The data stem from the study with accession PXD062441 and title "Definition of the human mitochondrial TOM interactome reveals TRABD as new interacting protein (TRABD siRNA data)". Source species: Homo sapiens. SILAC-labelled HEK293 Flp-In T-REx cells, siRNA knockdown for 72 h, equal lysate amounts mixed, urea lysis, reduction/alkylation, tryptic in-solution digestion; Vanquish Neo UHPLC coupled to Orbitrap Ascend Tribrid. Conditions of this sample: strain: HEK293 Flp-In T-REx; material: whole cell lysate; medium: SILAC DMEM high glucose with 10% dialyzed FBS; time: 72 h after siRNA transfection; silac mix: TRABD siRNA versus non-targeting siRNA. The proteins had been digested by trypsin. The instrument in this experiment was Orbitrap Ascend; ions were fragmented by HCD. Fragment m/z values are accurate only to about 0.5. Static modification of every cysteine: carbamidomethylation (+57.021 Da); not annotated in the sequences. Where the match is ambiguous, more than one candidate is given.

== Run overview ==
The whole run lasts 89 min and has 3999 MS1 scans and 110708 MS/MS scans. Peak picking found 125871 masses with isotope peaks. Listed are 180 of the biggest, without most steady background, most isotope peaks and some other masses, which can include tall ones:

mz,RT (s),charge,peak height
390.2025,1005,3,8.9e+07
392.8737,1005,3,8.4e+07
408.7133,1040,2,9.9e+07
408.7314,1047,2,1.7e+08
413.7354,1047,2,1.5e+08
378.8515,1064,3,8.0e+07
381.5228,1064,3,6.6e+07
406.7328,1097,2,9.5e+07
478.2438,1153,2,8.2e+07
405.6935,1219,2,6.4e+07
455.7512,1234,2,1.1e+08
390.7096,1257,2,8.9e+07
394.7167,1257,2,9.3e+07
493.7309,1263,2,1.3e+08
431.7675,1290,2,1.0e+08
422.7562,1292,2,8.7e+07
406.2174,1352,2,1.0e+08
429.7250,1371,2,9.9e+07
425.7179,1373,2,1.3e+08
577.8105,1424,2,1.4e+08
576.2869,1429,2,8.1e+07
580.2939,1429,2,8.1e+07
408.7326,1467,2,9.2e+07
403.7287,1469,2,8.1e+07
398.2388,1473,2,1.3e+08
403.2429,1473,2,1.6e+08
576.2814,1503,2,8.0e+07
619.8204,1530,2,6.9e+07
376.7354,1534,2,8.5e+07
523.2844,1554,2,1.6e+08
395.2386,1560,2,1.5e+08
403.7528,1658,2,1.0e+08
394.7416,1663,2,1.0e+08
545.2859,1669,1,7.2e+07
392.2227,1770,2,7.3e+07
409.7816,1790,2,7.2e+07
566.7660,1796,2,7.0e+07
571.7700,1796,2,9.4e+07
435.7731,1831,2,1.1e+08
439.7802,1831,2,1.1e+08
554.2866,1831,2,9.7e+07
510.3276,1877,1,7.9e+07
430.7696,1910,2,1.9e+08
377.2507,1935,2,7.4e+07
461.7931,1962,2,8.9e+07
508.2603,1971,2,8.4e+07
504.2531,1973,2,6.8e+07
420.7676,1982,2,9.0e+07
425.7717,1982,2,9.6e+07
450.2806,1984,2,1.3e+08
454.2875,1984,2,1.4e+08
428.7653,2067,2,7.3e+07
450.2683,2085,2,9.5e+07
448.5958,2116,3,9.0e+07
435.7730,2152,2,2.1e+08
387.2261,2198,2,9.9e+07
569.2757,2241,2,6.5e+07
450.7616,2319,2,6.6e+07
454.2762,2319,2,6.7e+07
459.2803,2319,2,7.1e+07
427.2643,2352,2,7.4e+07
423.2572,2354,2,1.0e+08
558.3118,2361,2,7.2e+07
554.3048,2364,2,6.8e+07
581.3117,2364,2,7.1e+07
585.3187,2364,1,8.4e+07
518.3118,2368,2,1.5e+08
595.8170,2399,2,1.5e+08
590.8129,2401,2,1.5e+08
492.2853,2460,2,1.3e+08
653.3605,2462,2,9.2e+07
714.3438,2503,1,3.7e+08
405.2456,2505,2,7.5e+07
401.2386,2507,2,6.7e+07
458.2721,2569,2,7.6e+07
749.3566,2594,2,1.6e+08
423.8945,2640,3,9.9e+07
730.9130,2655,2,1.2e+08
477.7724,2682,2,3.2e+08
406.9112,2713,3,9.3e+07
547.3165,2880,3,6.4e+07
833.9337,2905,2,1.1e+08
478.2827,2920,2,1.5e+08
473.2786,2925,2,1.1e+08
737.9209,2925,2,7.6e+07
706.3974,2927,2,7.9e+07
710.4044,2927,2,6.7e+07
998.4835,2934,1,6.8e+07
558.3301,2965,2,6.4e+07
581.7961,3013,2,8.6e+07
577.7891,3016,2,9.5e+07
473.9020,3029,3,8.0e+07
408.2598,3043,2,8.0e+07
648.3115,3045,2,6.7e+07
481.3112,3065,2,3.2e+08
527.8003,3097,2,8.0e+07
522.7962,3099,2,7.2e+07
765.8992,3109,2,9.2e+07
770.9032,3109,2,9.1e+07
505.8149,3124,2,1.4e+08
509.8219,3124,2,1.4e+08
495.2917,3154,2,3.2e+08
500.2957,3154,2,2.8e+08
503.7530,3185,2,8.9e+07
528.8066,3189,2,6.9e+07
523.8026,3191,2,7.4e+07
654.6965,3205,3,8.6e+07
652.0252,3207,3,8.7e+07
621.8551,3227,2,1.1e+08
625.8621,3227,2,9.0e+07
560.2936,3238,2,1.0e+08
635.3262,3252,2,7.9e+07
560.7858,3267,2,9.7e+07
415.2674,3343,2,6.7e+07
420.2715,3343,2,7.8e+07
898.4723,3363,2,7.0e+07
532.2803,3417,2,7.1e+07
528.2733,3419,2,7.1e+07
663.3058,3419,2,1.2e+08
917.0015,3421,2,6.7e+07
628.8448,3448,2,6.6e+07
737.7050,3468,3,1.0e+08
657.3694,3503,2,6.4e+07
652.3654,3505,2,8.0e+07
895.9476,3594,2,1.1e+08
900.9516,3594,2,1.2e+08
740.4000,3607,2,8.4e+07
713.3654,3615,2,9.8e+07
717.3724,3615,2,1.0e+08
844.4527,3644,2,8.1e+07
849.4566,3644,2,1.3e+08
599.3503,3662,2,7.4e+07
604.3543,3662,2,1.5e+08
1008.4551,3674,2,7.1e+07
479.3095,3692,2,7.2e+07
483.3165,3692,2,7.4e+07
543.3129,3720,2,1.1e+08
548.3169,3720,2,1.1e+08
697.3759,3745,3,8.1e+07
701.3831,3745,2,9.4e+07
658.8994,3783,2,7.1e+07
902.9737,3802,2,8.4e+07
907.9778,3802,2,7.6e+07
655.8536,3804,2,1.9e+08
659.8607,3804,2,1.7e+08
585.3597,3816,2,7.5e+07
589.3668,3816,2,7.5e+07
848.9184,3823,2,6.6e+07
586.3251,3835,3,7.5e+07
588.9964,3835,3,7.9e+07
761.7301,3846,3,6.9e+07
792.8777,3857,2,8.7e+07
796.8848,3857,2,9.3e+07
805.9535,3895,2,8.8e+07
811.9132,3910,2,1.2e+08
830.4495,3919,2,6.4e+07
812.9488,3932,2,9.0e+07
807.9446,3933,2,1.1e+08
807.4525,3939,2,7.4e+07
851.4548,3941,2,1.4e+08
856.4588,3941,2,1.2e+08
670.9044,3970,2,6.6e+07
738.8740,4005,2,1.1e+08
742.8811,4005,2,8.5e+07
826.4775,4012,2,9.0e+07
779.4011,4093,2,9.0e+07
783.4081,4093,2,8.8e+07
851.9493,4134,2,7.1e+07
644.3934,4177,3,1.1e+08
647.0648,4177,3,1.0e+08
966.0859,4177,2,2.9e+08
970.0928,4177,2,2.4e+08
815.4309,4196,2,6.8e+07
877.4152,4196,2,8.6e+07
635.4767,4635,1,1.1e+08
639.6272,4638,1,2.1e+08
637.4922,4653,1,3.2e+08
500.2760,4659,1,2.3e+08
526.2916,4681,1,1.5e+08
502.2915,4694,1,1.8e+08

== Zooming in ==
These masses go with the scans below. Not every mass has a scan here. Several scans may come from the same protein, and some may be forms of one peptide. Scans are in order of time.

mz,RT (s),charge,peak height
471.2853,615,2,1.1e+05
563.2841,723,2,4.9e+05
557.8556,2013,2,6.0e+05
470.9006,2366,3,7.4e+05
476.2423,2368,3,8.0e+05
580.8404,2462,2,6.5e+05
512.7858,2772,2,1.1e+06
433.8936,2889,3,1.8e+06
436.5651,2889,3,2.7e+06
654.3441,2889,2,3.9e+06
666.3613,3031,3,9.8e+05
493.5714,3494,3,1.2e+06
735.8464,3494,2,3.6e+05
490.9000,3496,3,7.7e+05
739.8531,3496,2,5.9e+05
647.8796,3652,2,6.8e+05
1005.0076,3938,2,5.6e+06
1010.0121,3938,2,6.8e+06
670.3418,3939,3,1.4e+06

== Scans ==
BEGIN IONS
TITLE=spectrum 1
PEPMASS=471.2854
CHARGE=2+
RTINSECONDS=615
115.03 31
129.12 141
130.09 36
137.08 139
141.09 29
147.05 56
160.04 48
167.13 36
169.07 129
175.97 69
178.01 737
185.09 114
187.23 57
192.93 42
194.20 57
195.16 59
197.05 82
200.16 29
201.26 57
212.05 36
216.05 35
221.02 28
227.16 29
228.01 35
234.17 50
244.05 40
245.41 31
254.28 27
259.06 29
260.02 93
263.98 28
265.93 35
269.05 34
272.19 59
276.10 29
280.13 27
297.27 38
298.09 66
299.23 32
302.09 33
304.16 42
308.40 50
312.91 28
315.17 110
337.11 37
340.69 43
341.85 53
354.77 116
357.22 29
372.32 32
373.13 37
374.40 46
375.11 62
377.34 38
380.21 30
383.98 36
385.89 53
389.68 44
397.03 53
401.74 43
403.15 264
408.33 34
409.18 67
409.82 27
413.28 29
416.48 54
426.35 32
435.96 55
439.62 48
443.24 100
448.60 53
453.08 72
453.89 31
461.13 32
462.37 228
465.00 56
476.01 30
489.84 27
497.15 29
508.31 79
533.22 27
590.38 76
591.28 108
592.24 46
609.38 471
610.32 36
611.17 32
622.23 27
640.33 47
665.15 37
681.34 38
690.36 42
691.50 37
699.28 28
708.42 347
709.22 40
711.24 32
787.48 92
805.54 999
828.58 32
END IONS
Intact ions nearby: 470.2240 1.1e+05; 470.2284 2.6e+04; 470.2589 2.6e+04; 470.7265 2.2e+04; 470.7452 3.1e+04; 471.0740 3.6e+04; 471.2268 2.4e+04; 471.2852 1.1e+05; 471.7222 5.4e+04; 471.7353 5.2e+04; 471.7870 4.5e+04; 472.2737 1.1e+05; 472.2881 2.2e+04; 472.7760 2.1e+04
Fragment ions: 185.09 is y1+ +R[+10.0083], 272.19 is y2+ +S, 409.18 is y3+ +H, 508.31 is y4+ +V, 609.38 is y5+ +T, 708.42 is y6+ +V, 354.77 is y6++, 805.54 is y7+ +P, 403.15 is y7++, 234.17 is b2+ +K[+8.0142]P, 167.13 is y1-H2O+, 591.28 is y5-H2O+, 787.48 is y7-H2O+, 315.17 is b3-H2O+, 462.37 is precursor-H2O++, 610.32 is y5+ M+1
Peptide call: K[+8.0142]PVTVHSR[+10.0083], secure, 99%

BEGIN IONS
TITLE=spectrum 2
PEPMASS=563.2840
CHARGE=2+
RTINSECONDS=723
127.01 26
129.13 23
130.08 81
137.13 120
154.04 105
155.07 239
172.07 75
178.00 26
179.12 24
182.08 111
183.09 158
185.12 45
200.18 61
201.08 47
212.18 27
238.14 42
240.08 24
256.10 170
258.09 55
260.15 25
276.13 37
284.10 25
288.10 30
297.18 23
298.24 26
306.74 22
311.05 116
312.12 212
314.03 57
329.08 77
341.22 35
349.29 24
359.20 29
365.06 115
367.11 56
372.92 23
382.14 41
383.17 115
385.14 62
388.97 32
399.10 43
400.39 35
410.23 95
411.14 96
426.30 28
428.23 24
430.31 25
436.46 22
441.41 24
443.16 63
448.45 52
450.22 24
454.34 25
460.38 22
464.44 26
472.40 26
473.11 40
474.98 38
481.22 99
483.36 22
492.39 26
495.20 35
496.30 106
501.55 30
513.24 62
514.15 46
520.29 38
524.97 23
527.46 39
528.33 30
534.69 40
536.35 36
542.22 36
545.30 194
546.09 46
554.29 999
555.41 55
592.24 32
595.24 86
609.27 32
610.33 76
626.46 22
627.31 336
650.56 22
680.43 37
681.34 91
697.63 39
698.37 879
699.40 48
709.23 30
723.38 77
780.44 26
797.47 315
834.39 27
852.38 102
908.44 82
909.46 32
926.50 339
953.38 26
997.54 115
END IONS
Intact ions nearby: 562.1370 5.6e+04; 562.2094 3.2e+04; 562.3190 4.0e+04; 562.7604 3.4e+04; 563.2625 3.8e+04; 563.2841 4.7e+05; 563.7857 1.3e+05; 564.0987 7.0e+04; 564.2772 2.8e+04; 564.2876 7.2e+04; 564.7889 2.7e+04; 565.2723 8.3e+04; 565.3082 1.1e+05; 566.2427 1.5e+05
Fragment ions: 155.07 is y1+ +K[+8.0142], 256.10 is y2+ +T, 385.14 is y3+ +E, 513.24 is y4+ +Q, 627.31 is y5+ +N, 698.37 is y6+ +A, 797.47 is y7+ +V, 926.50 is y8+ +E, 997.54 is y9+ +A, 200.18 is b2+ +QA, 329.08 is b3+ +E, 428.23 is b4+ +V, 137.13 is y1-H2O+, 238.14 is y2-H2O+, 496.30 is y4-NH3+, 609.27 is y5-H2O+, 610.33 is y5-NH3+, 680.43 is y6-H2O+, 681.34 is y6-NH3+, 780.44 is y7-NH3+, 908.44 is y8-H2O+, 182.08 is b2-H2O+, 183.09 is b2-NH3+, 311.05 is b3-H2O+, 312.12 is b3-NH3+, 410.23 is b4-H2O+, 411.14 is b4-NH3+, 481.22 is b5-H2O+, 595.24 is b6-H2O+, 723.38 is b7-H2O+, 852.38 is b8-H2O+, 953.38 is b9-H2O+, 172.07 is a2+, 554.29 is precursor-H2O++, 699.40 is y6+ M+1
Peptide call: QAEVANQETK[+8.0142], secure, 99%

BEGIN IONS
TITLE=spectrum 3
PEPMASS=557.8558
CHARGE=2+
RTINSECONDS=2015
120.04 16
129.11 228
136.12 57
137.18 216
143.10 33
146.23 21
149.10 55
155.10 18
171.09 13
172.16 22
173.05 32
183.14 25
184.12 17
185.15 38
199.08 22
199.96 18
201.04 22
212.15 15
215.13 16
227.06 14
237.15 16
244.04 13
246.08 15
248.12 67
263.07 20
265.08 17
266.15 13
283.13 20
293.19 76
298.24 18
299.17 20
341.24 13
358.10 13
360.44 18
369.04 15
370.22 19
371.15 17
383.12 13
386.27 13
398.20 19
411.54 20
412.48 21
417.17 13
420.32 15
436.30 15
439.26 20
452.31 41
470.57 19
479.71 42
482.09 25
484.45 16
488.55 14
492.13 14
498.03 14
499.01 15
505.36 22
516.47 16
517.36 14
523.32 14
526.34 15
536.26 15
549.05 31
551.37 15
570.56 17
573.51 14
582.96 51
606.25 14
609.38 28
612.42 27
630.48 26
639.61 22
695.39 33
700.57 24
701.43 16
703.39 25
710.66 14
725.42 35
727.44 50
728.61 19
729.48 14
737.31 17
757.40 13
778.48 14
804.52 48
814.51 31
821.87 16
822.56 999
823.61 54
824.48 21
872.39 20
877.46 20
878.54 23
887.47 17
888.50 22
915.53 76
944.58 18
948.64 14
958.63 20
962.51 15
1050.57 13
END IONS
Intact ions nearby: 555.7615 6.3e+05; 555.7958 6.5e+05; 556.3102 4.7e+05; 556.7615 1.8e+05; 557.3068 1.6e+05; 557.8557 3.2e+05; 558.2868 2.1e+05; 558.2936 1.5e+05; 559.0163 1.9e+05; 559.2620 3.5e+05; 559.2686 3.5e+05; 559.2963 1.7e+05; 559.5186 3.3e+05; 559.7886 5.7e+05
Fragment ions: none made
Peptide call: no reliable match

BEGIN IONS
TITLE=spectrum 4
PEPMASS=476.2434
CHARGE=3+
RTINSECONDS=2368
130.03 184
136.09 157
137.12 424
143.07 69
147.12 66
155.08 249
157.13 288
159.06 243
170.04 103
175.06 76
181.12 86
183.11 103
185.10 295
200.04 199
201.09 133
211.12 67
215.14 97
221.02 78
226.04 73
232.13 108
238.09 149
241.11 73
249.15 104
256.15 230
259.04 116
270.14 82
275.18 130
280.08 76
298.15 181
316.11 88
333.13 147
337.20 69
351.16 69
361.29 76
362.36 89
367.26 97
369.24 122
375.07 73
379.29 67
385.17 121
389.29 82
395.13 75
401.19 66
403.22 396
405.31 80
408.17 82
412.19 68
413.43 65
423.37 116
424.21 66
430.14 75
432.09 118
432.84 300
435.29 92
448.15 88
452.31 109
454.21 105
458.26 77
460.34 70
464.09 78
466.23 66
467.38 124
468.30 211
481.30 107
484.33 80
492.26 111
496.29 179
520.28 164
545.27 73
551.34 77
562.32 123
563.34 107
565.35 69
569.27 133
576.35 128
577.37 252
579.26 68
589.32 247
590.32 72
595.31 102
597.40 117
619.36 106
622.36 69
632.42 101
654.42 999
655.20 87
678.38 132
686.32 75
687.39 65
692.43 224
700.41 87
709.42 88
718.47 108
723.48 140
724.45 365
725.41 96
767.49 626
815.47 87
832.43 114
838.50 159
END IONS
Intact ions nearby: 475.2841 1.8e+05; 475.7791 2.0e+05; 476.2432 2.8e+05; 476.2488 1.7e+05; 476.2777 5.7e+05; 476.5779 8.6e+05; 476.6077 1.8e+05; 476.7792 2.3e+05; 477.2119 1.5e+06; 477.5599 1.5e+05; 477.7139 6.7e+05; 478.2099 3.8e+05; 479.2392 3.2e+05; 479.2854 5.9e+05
Fragment ions: 155.08 is y1+ +K[+8.0142], 256.15 is y2+ +T, 403.22 is y3+ +F, 589.32 is y4+ +W, 832.43 is y6+ +NE, 466.23 is y7++ +V, 367.26 is b3+ +TK[+8.0142]E, 496.29 is b4+ +E, 298.15 is b5++ +V, 709.42 is b6+ +N, 137.12 is y1-H2O+, 385.17 is y3-H2O+, 654.42 is y10-H2O++, 595.31 is b5+ or y9++, 159.06 is immonium W, 590.32 is y4+ M+1
Peptide call: TK[+8.0142]EEVNEWFTK[+8.0142], secure, 99%

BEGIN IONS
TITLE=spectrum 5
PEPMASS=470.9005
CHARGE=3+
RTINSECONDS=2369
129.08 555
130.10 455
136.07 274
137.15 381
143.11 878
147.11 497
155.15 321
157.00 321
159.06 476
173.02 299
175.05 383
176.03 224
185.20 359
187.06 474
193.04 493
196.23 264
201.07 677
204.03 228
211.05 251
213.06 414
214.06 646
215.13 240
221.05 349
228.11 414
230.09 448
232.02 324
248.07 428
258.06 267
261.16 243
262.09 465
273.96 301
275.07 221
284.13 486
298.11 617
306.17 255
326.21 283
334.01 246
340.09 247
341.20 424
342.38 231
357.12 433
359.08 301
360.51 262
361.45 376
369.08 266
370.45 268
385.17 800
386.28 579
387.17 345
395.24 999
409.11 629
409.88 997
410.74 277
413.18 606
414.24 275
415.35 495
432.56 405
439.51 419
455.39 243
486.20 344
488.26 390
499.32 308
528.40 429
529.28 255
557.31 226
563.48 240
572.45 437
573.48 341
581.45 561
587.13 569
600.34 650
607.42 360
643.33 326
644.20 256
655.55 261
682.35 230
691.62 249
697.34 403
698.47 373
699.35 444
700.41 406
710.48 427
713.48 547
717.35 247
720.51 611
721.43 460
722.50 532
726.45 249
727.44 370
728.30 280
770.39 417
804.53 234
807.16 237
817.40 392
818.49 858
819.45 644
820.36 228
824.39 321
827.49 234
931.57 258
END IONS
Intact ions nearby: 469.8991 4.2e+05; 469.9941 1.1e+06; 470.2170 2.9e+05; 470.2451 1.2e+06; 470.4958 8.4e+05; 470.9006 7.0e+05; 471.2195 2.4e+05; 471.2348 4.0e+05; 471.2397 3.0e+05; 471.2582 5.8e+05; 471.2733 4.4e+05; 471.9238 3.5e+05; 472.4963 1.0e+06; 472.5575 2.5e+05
Fragment ions: 147.11 is y1+ +K, 248.07 is y2+ +T, 395.24 is y3+ +F, 581.45 is y4+ +W, 710.48 is y5+ +E, 824.39 is y6+ +N, 655.55 is y10++, 230.09 is b2+ +TK, 359.08 is b3+ +E, 488.26 is b4+ +E, 159.06 is immonium W
Peptide call: TKEEVNEWFTK, secure, 99%

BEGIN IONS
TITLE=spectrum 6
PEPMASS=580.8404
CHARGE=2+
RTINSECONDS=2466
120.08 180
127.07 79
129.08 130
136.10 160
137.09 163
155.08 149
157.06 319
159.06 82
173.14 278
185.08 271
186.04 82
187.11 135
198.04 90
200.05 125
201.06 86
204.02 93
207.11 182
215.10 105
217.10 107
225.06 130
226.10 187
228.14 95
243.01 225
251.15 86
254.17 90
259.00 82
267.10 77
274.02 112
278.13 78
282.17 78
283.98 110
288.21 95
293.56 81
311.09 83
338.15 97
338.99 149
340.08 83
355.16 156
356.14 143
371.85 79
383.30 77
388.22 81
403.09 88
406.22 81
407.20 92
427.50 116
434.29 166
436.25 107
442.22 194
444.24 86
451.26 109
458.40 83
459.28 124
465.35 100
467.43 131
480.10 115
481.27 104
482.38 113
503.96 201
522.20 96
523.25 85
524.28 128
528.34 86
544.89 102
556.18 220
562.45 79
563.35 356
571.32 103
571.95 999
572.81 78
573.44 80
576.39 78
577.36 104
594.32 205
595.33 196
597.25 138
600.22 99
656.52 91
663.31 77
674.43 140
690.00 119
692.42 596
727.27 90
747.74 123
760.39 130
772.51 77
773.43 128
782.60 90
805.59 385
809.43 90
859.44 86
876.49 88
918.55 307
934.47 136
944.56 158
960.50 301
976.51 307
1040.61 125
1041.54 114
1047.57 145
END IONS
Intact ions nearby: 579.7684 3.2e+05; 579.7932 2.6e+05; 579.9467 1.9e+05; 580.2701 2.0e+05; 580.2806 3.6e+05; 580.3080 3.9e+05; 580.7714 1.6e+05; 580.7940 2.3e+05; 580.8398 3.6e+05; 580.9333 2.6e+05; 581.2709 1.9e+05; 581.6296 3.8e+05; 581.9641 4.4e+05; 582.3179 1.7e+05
Fragment ions: 155.08 is y1+ +K[+8.0142], 434.29 is y3+ +LR[+10.0083], 563.35 is y4+ +E, 282.17 is y4++, 692.42 is y5+ +E, 805.59 is y6+ +I, 918.55 is y7+ +L, 243.01 is b2+ +QN, 356.14 is b3+ +L, 727.27 is b6+ +IEE, 137.09 is y1-H2O+, 225.06 is b2-H2O+, 226.10 is b2-NH3+, 338.15 is b3-H2O+, 451.26 is b4-H2O+, 215.10 is a2+, 571.95 is precursor-H2O++
Peptide call: QNLIEELR[+10.0083]K[+8.0142], secure, 99%

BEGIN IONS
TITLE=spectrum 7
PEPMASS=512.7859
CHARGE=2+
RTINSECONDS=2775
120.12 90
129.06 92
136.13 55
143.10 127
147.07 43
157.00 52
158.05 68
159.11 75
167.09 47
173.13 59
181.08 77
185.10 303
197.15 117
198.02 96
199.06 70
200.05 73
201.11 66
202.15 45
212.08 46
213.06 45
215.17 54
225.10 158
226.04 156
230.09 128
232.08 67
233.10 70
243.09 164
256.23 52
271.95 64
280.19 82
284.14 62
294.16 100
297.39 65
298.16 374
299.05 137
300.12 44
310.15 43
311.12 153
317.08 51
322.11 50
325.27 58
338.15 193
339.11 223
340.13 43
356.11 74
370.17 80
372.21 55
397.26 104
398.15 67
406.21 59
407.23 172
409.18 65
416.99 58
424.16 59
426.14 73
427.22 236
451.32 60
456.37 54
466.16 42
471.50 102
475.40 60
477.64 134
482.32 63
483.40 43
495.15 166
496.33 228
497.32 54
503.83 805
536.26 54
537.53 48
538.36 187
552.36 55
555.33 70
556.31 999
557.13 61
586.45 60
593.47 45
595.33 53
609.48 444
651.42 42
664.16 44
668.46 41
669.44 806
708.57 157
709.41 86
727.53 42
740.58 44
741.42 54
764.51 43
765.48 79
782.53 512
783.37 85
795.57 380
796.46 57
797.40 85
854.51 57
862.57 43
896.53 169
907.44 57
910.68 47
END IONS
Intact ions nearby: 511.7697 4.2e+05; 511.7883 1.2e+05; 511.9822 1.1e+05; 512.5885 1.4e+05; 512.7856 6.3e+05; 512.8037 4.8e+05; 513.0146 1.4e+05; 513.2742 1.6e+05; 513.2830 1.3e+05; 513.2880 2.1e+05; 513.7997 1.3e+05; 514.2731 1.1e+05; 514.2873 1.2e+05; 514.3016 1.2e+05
Relative to scan 6, this peptide measures about 136.11 Da lighter. Shared peaks include scan 6's b2+ and b3+. Shifted by that mass: that scan's y3+ to 298.16 (y2+ here), y4+ to 427.22 (y3+ here), y5+ to 556.31 (y4+ here), y6+ to 669.44 (y5+ here), y7+ to 782.53 (y6+ here).
Fragment ions: 185.10 is y1+ +R[+10.0083], 298.16 is y2+ +L, 427.22 is y3+ +E, 556.31 is y4+ +E, 669.44 is y5+ +I, 782.53 is y6+ +L, 896.53 is y7+ +N, 243.09 is b2+ +QN, 356.11 is b3+ +L, 167.09 is y1-H2O+, 280.19 is y2-H2O+, 651.42 is y5-H2O+, 764.51 is y6-H2O+, 765.48 is y6-NH3+, 225.10 is b2-H2O+, 338.15 is b3-H2O+, 339.11 is b3-NH3+, 451.32 is b4-H2O+, 215.17 is a2+, 503.83 is precursor-H2O++, 557.13 is y4+ M+1, 783.37 is y6+ M+1
Peptide call: QNLIEELR[+10.0083], secure, 99%

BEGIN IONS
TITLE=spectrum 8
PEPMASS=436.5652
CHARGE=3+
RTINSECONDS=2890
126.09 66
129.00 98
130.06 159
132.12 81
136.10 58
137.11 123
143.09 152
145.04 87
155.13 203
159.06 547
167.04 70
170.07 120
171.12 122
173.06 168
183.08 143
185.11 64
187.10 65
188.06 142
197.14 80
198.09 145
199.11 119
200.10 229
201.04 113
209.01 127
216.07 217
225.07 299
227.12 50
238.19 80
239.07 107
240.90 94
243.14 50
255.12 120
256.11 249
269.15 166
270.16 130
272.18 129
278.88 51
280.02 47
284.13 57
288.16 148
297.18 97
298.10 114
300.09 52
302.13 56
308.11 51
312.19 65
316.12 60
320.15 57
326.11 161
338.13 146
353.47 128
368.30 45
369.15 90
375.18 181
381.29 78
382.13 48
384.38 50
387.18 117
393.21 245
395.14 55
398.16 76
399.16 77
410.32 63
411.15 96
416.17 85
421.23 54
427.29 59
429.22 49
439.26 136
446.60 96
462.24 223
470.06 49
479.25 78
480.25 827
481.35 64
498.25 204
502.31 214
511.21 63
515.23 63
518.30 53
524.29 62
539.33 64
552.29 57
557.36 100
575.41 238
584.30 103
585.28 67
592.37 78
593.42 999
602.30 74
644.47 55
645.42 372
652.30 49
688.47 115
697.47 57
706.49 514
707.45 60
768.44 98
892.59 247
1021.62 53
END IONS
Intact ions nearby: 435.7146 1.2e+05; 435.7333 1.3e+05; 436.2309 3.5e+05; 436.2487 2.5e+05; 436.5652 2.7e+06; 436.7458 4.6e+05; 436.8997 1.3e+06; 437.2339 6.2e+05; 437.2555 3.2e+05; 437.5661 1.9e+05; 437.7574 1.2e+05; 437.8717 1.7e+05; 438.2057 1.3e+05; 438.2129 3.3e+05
Fragment ions: 155.13 is y1+ +K[+8.0142], 256.11 is y2+ +T, 393.21 is y3+ +H, 197.14 is y3++, 480.25 is y4+ +S, 593.42 is y5+ +L, 297.18 is y5++, 706.49 is y6+ +L, 892.59 is y7+ +W, 1021.62 is y8+ +E, 511.21 is y8++, 216.07 is b2+ +NT, 416.17 is b4+ +AE, 602.30 is b5+ +W, 137.11 is y1-H2O+, 238.19 is y2-H2O+, 375.18 is y3-H2O+, 462.24 is y4-H2O+, 198.09 is b2-H2O+, 269.15 is b3-H2O+, 398.16 is b4-H2O+, 399.16 is b4-NH3+, 188.06 is a2+, 159.06 is immonium W, 481.35 is y4+ M+1, 707.45 is y6+ M+1
Peptide call: NTAEWLLSHTK[+8.0142], secure, 99%

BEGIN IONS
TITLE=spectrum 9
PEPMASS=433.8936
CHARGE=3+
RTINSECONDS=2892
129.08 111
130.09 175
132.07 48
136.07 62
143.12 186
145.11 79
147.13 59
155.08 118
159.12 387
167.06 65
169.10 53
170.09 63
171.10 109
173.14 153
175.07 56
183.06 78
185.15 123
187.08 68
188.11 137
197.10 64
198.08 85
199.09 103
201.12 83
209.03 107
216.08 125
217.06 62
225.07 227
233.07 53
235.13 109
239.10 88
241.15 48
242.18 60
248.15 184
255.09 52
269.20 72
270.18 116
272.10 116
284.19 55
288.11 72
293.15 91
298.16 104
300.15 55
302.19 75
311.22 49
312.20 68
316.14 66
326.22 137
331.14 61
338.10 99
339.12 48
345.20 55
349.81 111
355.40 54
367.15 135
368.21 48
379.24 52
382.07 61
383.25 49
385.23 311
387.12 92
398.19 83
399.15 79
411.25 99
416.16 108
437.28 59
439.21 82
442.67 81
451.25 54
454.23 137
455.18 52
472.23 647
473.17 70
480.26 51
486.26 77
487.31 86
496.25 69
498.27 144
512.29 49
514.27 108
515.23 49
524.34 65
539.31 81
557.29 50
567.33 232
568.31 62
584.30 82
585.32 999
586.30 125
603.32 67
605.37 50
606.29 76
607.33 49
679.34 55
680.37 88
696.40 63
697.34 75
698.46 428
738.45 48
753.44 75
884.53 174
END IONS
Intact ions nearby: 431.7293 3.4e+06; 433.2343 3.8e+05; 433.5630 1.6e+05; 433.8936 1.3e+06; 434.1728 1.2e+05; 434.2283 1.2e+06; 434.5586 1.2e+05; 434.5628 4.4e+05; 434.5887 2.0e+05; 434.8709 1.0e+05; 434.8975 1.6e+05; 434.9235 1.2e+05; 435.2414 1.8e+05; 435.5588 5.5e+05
Against scan 8, this peptide measures about 8.01 Da lighter. Recurring here: scan 8's b2+ and b4+. Shifted by that mass: that scan's y1+ to 147.13, y2+ to 248.15, y3+ to 385.23, y4+ to 472.23, y5+ to 585.32.
Fragment ions: 147.13 is y1+ +K, 248.15 is y2+ +T, 385.23 is y3+ +H, 472.23 is y4+ +S, 585.32 is y5+ +L, 698.46 is y6+ +L, 349.81 is y6++, 884.53 is y7+ +W, 442.67 is y7++, 216.08 is b2+ +NT, 416.16 is b4+ +AE, 129.08 is y1-H2O+, 130.09 is y1-NH3+, 367.15 is y3-H2O+, 454.23 is y4-H2O+, 567.33 is y5-H2O+, 198.08 is b2-H2O+, 199.09 is b2-NH3+, 398.19 is b4-H2O+, 697.34 is b6-H2O+, 188.11 is a2+, 159.12 is immonium W, 473.17 is y4+ M+1, 568.31 is y5-H2O+ M+1, 586.30 is y5+ M+1
Peptide call: NTAEWLLSHTK, secure, 99%

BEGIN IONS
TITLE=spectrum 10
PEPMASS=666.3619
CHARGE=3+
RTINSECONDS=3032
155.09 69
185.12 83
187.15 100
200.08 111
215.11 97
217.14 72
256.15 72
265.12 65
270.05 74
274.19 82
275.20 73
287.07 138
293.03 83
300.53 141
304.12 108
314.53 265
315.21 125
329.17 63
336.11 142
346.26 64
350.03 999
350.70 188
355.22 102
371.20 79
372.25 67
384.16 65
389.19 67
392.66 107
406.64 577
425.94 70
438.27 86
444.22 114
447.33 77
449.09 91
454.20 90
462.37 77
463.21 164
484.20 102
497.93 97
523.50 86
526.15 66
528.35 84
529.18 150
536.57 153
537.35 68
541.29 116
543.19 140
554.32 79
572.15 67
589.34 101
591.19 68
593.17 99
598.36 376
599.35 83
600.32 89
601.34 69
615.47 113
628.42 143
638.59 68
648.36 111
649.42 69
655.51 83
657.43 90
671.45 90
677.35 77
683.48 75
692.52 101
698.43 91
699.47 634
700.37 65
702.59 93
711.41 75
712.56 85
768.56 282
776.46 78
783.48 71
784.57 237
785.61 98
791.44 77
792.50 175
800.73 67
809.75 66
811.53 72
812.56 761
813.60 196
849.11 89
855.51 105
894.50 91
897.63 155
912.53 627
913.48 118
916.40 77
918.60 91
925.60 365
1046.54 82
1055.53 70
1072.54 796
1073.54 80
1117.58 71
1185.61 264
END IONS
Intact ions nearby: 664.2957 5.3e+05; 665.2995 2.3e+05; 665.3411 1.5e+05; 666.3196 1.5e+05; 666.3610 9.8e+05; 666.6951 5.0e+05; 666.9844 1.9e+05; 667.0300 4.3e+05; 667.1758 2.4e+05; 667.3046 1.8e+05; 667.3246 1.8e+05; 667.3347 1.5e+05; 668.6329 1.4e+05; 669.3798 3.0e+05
Fragment ions: 155.09 is y1+ +K[+8.0142], 270.05 is y2+ +D, 371.20 is y3+ +T, 484.20 is y4+ +L, 541.29 is y5+ +G, 598.36 is y6+ +G, 711.41 is y7+ +L, 768.56 is y8+ +G, 855.51 is y9+ +S, 912.53 is y10+ +G, 1072.54 is y11+ +C, 1185.61 is y12+ +I, 304.12 is b2+ +HR[+10.0083], 628.42 is b5+ +PQV, 699.47 is b6+ +A, 350.03 is b6++, 812.56 is b7+ +I, 406.64 is b7++, 925.60 is b8+ +I, 615.47 is b11++ +CGS, 1055.53 is y11-NH3+, 671.45 is a6+, 897.63 is a8+, 543.19 is b9++ or b16+++, 599.35 is y6+ M+1, 813.60 is b7+ M+1, 913.48 is y10+ M+1, 1073.54 is y11+ M+1
Peptide call: HR[+10.0083]PQVAIICGSGLGGLTDK[+8.0142], secure, 99%

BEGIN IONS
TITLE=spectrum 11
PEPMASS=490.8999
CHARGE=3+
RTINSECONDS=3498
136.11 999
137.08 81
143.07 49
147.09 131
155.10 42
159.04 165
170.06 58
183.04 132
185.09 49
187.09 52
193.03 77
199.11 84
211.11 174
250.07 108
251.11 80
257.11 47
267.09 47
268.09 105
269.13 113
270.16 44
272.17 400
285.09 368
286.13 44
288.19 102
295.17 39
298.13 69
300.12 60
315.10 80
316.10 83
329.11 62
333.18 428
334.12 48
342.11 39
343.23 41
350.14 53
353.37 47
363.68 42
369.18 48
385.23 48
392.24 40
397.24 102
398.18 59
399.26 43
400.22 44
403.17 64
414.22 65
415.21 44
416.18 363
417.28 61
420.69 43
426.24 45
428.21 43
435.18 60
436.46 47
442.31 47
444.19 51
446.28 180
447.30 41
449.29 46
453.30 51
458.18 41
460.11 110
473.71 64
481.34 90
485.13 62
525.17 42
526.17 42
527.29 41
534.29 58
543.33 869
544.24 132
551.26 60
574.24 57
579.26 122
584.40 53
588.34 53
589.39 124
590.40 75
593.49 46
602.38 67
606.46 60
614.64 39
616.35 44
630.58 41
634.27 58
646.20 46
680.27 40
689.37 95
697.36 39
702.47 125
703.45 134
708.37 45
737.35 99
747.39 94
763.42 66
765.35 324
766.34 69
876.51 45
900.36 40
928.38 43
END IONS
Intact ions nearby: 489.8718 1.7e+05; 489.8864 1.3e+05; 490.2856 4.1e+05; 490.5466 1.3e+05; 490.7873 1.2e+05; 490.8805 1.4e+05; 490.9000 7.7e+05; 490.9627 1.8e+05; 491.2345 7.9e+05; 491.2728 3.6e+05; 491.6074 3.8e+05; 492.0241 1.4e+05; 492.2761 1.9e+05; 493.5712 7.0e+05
Fragment ions: 147.09 is y1+ +K, 333.18 is y2+ +W, 446.28 is y3+ +L, 543.33 is y4+ +P, 272.17 is y4++, 763.42 is y6+ +GY, 285.09 is b2+ +FH, 416.18 is b3+ +M, 579.26 is b4+ +Y, 708.37 is b5+ +E, 765.35 is b6+ +G, 928.38 is b7+ +Y, 315.10 is y2-H2O+, 316.10 is y2-NH3+, 689.37 is y5-NH3+, 267.09 is b2-H2O+, 257.11 is a2+, 136.11 is immonium Y, 159.04 is immonium W, 417.28 is b3+ M+1, 447.30 is y3+ M+1, 544.24 is y4+ M+1, 766.34 is b6+ M+1
Peptide call: FHMYEGYPLWK, secure, 99%

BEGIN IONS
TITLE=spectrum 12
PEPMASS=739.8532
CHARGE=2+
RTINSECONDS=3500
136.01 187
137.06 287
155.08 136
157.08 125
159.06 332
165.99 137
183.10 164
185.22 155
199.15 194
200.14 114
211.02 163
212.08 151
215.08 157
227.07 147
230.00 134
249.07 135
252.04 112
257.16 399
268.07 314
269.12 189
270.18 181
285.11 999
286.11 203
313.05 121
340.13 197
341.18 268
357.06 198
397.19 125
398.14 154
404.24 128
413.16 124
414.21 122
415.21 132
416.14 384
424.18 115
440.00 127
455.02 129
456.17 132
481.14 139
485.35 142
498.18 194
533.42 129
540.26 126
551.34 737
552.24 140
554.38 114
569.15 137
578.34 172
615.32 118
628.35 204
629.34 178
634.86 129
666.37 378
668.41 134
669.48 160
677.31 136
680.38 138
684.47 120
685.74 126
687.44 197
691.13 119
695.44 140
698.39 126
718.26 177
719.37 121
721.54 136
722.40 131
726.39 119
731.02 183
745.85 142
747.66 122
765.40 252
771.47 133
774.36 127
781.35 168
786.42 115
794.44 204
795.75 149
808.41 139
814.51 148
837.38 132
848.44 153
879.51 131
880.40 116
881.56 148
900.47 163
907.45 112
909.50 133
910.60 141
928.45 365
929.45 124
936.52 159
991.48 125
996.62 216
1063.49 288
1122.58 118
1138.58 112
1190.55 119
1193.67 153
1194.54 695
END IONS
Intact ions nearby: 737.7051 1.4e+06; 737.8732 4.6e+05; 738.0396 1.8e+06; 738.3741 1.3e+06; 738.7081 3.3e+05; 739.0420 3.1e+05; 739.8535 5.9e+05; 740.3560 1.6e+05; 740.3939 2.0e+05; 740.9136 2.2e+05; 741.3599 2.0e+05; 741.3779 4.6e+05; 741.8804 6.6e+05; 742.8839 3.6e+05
Relative to scan 11, the neutral mass is about 8.01 Da heavier. Shared peaks include scan 11's b2+, b3+ and b7+. Moved by the same mass: that scan's y1+ to 155.08, y2+ to 341.18, y4+ to 551.34, y6+ to 771.47.
Fragment ions: 155.08 is y1+ +K[+8.0142], 341.18 is y2+ +W, 551.34 is y4+ +PL, 771.47 is y6+ +GY, 900.47 is y7+ +E, 1063.49 is y8+ +Y, 1194.54 is y9+ +M, 666.37 is y10++ +H, 285.11 is b2+ +FH, 416.14 is b3+ +M, 928.45 is b7+, 1138.58 is b9+ +PL, 137.06 is y1-H2O+, 398.14 is b3-H2O+, 257.16 is a2+, 731.02 is precursor-H2O++, 136.01 is immonium Y, 159.06 is immonium W, 552.24 is y4+ M+1, 929.45 is b7+ M+1
Peptide call: FHMYEGYPLWK[+8.0142], secure, 99%

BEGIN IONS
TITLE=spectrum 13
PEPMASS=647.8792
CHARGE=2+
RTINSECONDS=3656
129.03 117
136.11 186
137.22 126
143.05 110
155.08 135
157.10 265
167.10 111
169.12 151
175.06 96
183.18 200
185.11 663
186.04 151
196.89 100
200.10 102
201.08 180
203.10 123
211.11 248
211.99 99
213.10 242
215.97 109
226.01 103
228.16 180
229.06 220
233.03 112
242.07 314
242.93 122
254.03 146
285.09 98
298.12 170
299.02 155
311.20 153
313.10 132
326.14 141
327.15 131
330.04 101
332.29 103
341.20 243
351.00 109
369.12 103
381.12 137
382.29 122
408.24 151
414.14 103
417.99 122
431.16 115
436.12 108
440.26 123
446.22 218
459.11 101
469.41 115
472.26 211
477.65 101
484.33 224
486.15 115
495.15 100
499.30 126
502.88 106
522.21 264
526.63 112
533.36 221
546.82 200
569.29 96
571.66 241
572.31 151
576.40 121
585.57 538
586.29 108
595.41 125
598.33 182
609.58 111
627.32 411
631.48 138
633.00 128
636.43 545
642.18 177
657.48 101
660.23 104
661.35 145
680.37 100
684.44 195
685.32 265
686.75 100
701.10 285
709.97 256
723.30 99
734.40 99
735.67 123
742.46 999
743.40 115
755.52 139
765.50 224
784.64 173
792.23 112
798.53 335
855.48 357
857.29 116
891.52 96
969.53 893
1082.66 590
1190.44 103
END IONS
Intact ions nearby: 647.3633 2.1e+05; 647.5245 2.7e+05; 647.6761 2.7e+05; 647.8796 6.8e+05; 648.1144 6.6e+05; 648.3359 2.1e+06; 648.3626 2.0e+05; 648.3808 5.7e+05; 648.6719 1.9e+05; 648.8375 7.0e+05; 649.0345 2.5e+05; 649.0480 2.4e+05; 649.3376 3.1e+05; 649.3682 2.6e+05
Fragment ions: 298.12 is y2+ +LR[+10.0083], 685.32 is y5+ +QQM, 742.46 is y6+ +G, 855.48 is y7+ +I, 969.53 is y8+ +N, 1082.66 is y9+ +L, 213.10 is b2+ +VL, 326.14 is b3+ +L, 440.26 is b4+ +N, 167.10 is y1-H2O+, 185.11 is y1+ or a2+, 743.40 is y6+ M+1
Peptide call: VLLNIGQQMLR[+10.0083], secure, 99%

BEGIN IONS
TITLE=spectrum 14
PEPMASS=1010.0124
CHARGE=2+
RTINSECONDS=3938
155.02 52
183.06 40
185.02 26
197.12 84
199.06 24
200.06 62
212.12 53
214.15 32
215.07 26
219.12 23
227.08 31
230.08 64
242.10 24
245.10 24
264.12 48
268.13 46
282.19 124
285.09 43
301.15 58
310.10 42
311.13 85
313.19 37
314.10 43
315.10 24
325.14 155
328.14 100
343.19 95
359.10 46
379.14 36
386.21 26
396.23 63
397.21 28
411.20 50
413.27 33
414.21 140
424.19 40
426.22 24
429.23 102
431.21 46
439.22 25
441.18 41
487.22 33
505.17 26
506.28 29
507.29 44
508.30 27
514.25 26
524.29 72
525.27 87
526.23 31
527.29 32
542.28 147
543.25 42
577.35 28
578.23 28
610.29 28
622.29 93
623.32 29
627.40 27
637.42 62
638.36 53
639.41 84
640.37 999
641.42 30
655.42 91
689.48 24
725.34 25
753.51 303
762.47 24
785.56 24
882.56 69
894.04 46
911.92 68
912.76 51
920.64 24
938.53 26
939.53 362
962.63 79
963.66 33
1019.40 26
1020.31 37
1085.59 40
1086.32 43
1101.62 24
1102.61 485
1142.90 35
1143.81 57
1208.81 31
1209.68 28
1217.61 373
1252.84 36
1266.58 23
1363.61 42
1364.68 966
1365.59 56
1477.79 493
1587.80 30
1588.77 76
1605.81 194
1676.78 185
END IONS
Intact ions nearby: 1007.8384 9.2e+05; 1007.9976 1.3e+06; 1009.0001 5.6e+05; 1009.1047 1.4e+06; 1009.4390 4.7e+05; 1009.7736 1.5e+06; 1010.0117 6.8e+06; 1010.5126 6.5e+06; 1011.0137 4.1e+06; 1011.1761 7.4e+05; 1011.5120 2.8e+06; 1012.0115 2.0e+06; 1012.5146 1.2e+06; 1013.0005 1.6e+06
Fragment ions: 185.02 is y1+ +R[+10.0083], 282.19 is y2+ +P, 429.23 is y3+ +F, 640.37 is y5+ +PN, 753.51 is y6+ +I, 882.56 is y7+ +E, 939.53 is y8+ +G, 1102.61 is y9+ +Y, 1217.61 is y10+ +D, 1364.68 is y11+ +F, 1477.79 is y12+ +I, 1605.81 is y13+ +Q, 1676.78 is y14+ +A, 343.19 is b3+ +LTQ, 414.21 is b4+ +A, 542.28 is b5+ +Q, 655.42 is b6+ +I, 1266.58 is b11+, 264.12 is y2-H2O+, 411.20 is y3-H2O+, 622.29 is y5-H2O+, 1085.59 is y9-NH3+, 1587.80 is y13-H2O+, 1588.77 is y13-NH3+, 197.12 is b2-H2O+, 325.14 is b3-H2O+, 396.23 is b4-H2O+, 524.29 is b5-H2O+, 637.42 is b6-H2O+, 785.56 is b7-NH3+, 386.21 is a4+, 514.25 is a5+, 627.40 is a6+, 525.27 is b5-NH3+ or y4-H2O+, 641.42 is y5+ M+1, 1365.59 is y11+ M+1
Peptide call: LTQAQIFDYGEIPNFPR[+10.0083], secure, 99%

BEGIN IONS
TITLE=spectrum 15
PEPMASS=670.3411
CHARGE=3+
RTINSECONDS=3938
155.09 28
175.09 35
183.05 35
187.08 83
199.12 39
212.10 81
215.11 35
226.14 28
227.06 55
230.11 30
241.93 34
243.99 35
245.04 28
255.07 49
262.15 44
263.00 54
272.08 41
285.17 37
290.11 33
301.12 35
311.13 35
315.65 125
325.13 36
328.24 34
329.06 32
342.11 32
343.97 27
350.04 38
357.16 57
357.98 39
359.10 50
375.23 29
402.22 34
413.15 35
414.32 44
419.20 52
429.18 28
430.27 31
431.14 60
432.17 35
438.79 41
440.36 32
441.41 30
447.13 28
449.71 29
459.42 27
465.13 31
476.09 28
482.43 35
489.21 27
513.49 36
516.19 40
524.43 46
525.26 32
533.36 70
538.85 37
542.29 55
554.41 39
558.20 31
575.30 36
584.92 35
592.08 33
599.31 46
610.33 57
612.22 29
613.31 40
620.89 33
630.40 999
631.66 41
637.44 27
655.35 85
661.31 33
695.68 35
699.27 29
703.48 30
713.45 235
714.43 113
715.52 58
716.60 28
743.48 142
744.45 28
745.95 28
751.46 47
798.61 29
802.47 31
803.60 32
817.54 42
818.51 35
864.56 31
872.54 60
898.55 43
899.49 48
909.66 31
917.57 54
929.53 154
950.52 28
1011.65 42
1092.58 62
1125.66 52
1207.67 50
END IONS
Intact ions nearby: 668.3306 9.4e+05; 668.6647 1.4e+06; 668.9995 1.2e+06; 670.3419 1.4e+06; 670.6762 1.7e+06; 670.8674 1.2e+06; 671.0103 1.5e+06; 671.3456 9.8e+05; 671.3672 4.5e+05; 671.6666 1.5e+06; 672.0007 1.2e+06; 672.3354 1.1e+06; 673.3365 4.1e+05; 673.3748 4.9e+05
Against scan 14, the neutral mass is about 10.01 Da lighter. Recurring here: that scan's b4+, b5+ and b6+. Moved by the same mass: that scan's y1+ to 175.09, y3+ to 419.20, y5+ to 630.40, y6+ to 743.48, y7+ to 872.54.
Fragment ions: 175.09 is y1+ +R, 419.20 is y3+ +FP, 533.36 is y4+ +N, 630.40 is y5+ +P, 315.65 is y5++, 743.48 is y6+ +I, 872.54 is y7+ +E, 929.53 is y8+ +G, 1092.58 is y9+ +Y, 1207.67 is y10+ +D, 215.11 is b2+ +LT, 414.32 is b4+ +QA, 542.29 is b5+ +Q, 655.35 is b6+ +I, 802.47 is b7+ +F, 917.57 is b8+ +D, 637.44 is b6-H2O+, 187.08 is a2+, 744.45 is y6+ M+1
Peptide call: LTQAQIFDYGEIPNFPR, secure, 99%

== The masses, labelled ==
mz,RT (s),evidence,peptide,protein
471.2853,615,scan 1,K[+8.0142]PVTVHSR[+10.0083],RPL19
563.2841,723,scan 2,QAEVANQETK[+8.0142],HMGN1
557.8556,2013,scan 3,not assigned,-
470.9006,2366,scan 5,TKEEVNEWFTK,MRTO4
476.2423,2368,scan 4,TK[+8.0142]EEVNEWFTK[+8.0142],MRTO4
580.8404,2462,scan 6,QNLIEELR[+10.0083]K[+8.0142],MRTO4
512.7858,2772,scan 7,QNLIEELR[+10.0083],MRTO4
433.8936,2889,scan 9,NTAEWLLSHTK,PNP
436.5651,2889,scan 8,NTAEWLLSHTK[+8.0142],PNP
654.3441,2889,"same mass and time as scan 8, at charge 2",NTAEWLLSHTK[+8.0142],PNP
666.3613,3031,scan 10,HR[+10.0083]PQVAIICGSGLGGLTDK[+8.0142],PNP
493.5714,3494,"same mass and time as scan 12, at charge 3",FHMYEGYPLWK[+8.0142],PNP
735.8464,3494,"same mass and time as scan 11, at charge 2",FHMYEGYPLWK,PNP
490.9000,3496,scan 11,FHMYEGYPLWK,PNP
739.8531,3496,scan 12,FHMYEGYPLWK[+8.0142],PNP
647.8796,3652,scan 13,VLLNIGQQMLR[+10.0083],SLC7A1
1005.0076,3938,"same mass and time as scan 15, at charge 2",LTQAQIFDYGEIPNFPR,PNP
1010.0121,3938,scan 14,LTQAQIFDYGEIPNFPR[+10.0083],PNP
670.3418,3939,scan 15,LTQAQIFDYGEIPNFPR,PNP

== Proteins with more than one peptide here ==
- Scans 4, 5, 6 and 7: 3 peptides of mRNA turnover protein 4 homolog (MRTO4, Q9UKD2). These scans cover residues 24-32 and 108-118 of its 239 residues.
- Scans 8, 9, 10, 11, 12, 14 and 15: 4 peptides of Purine nucleoside phosphorylase (PNP, P00491). These scans cover residues 12-58 and 85-95 of its 289 residues.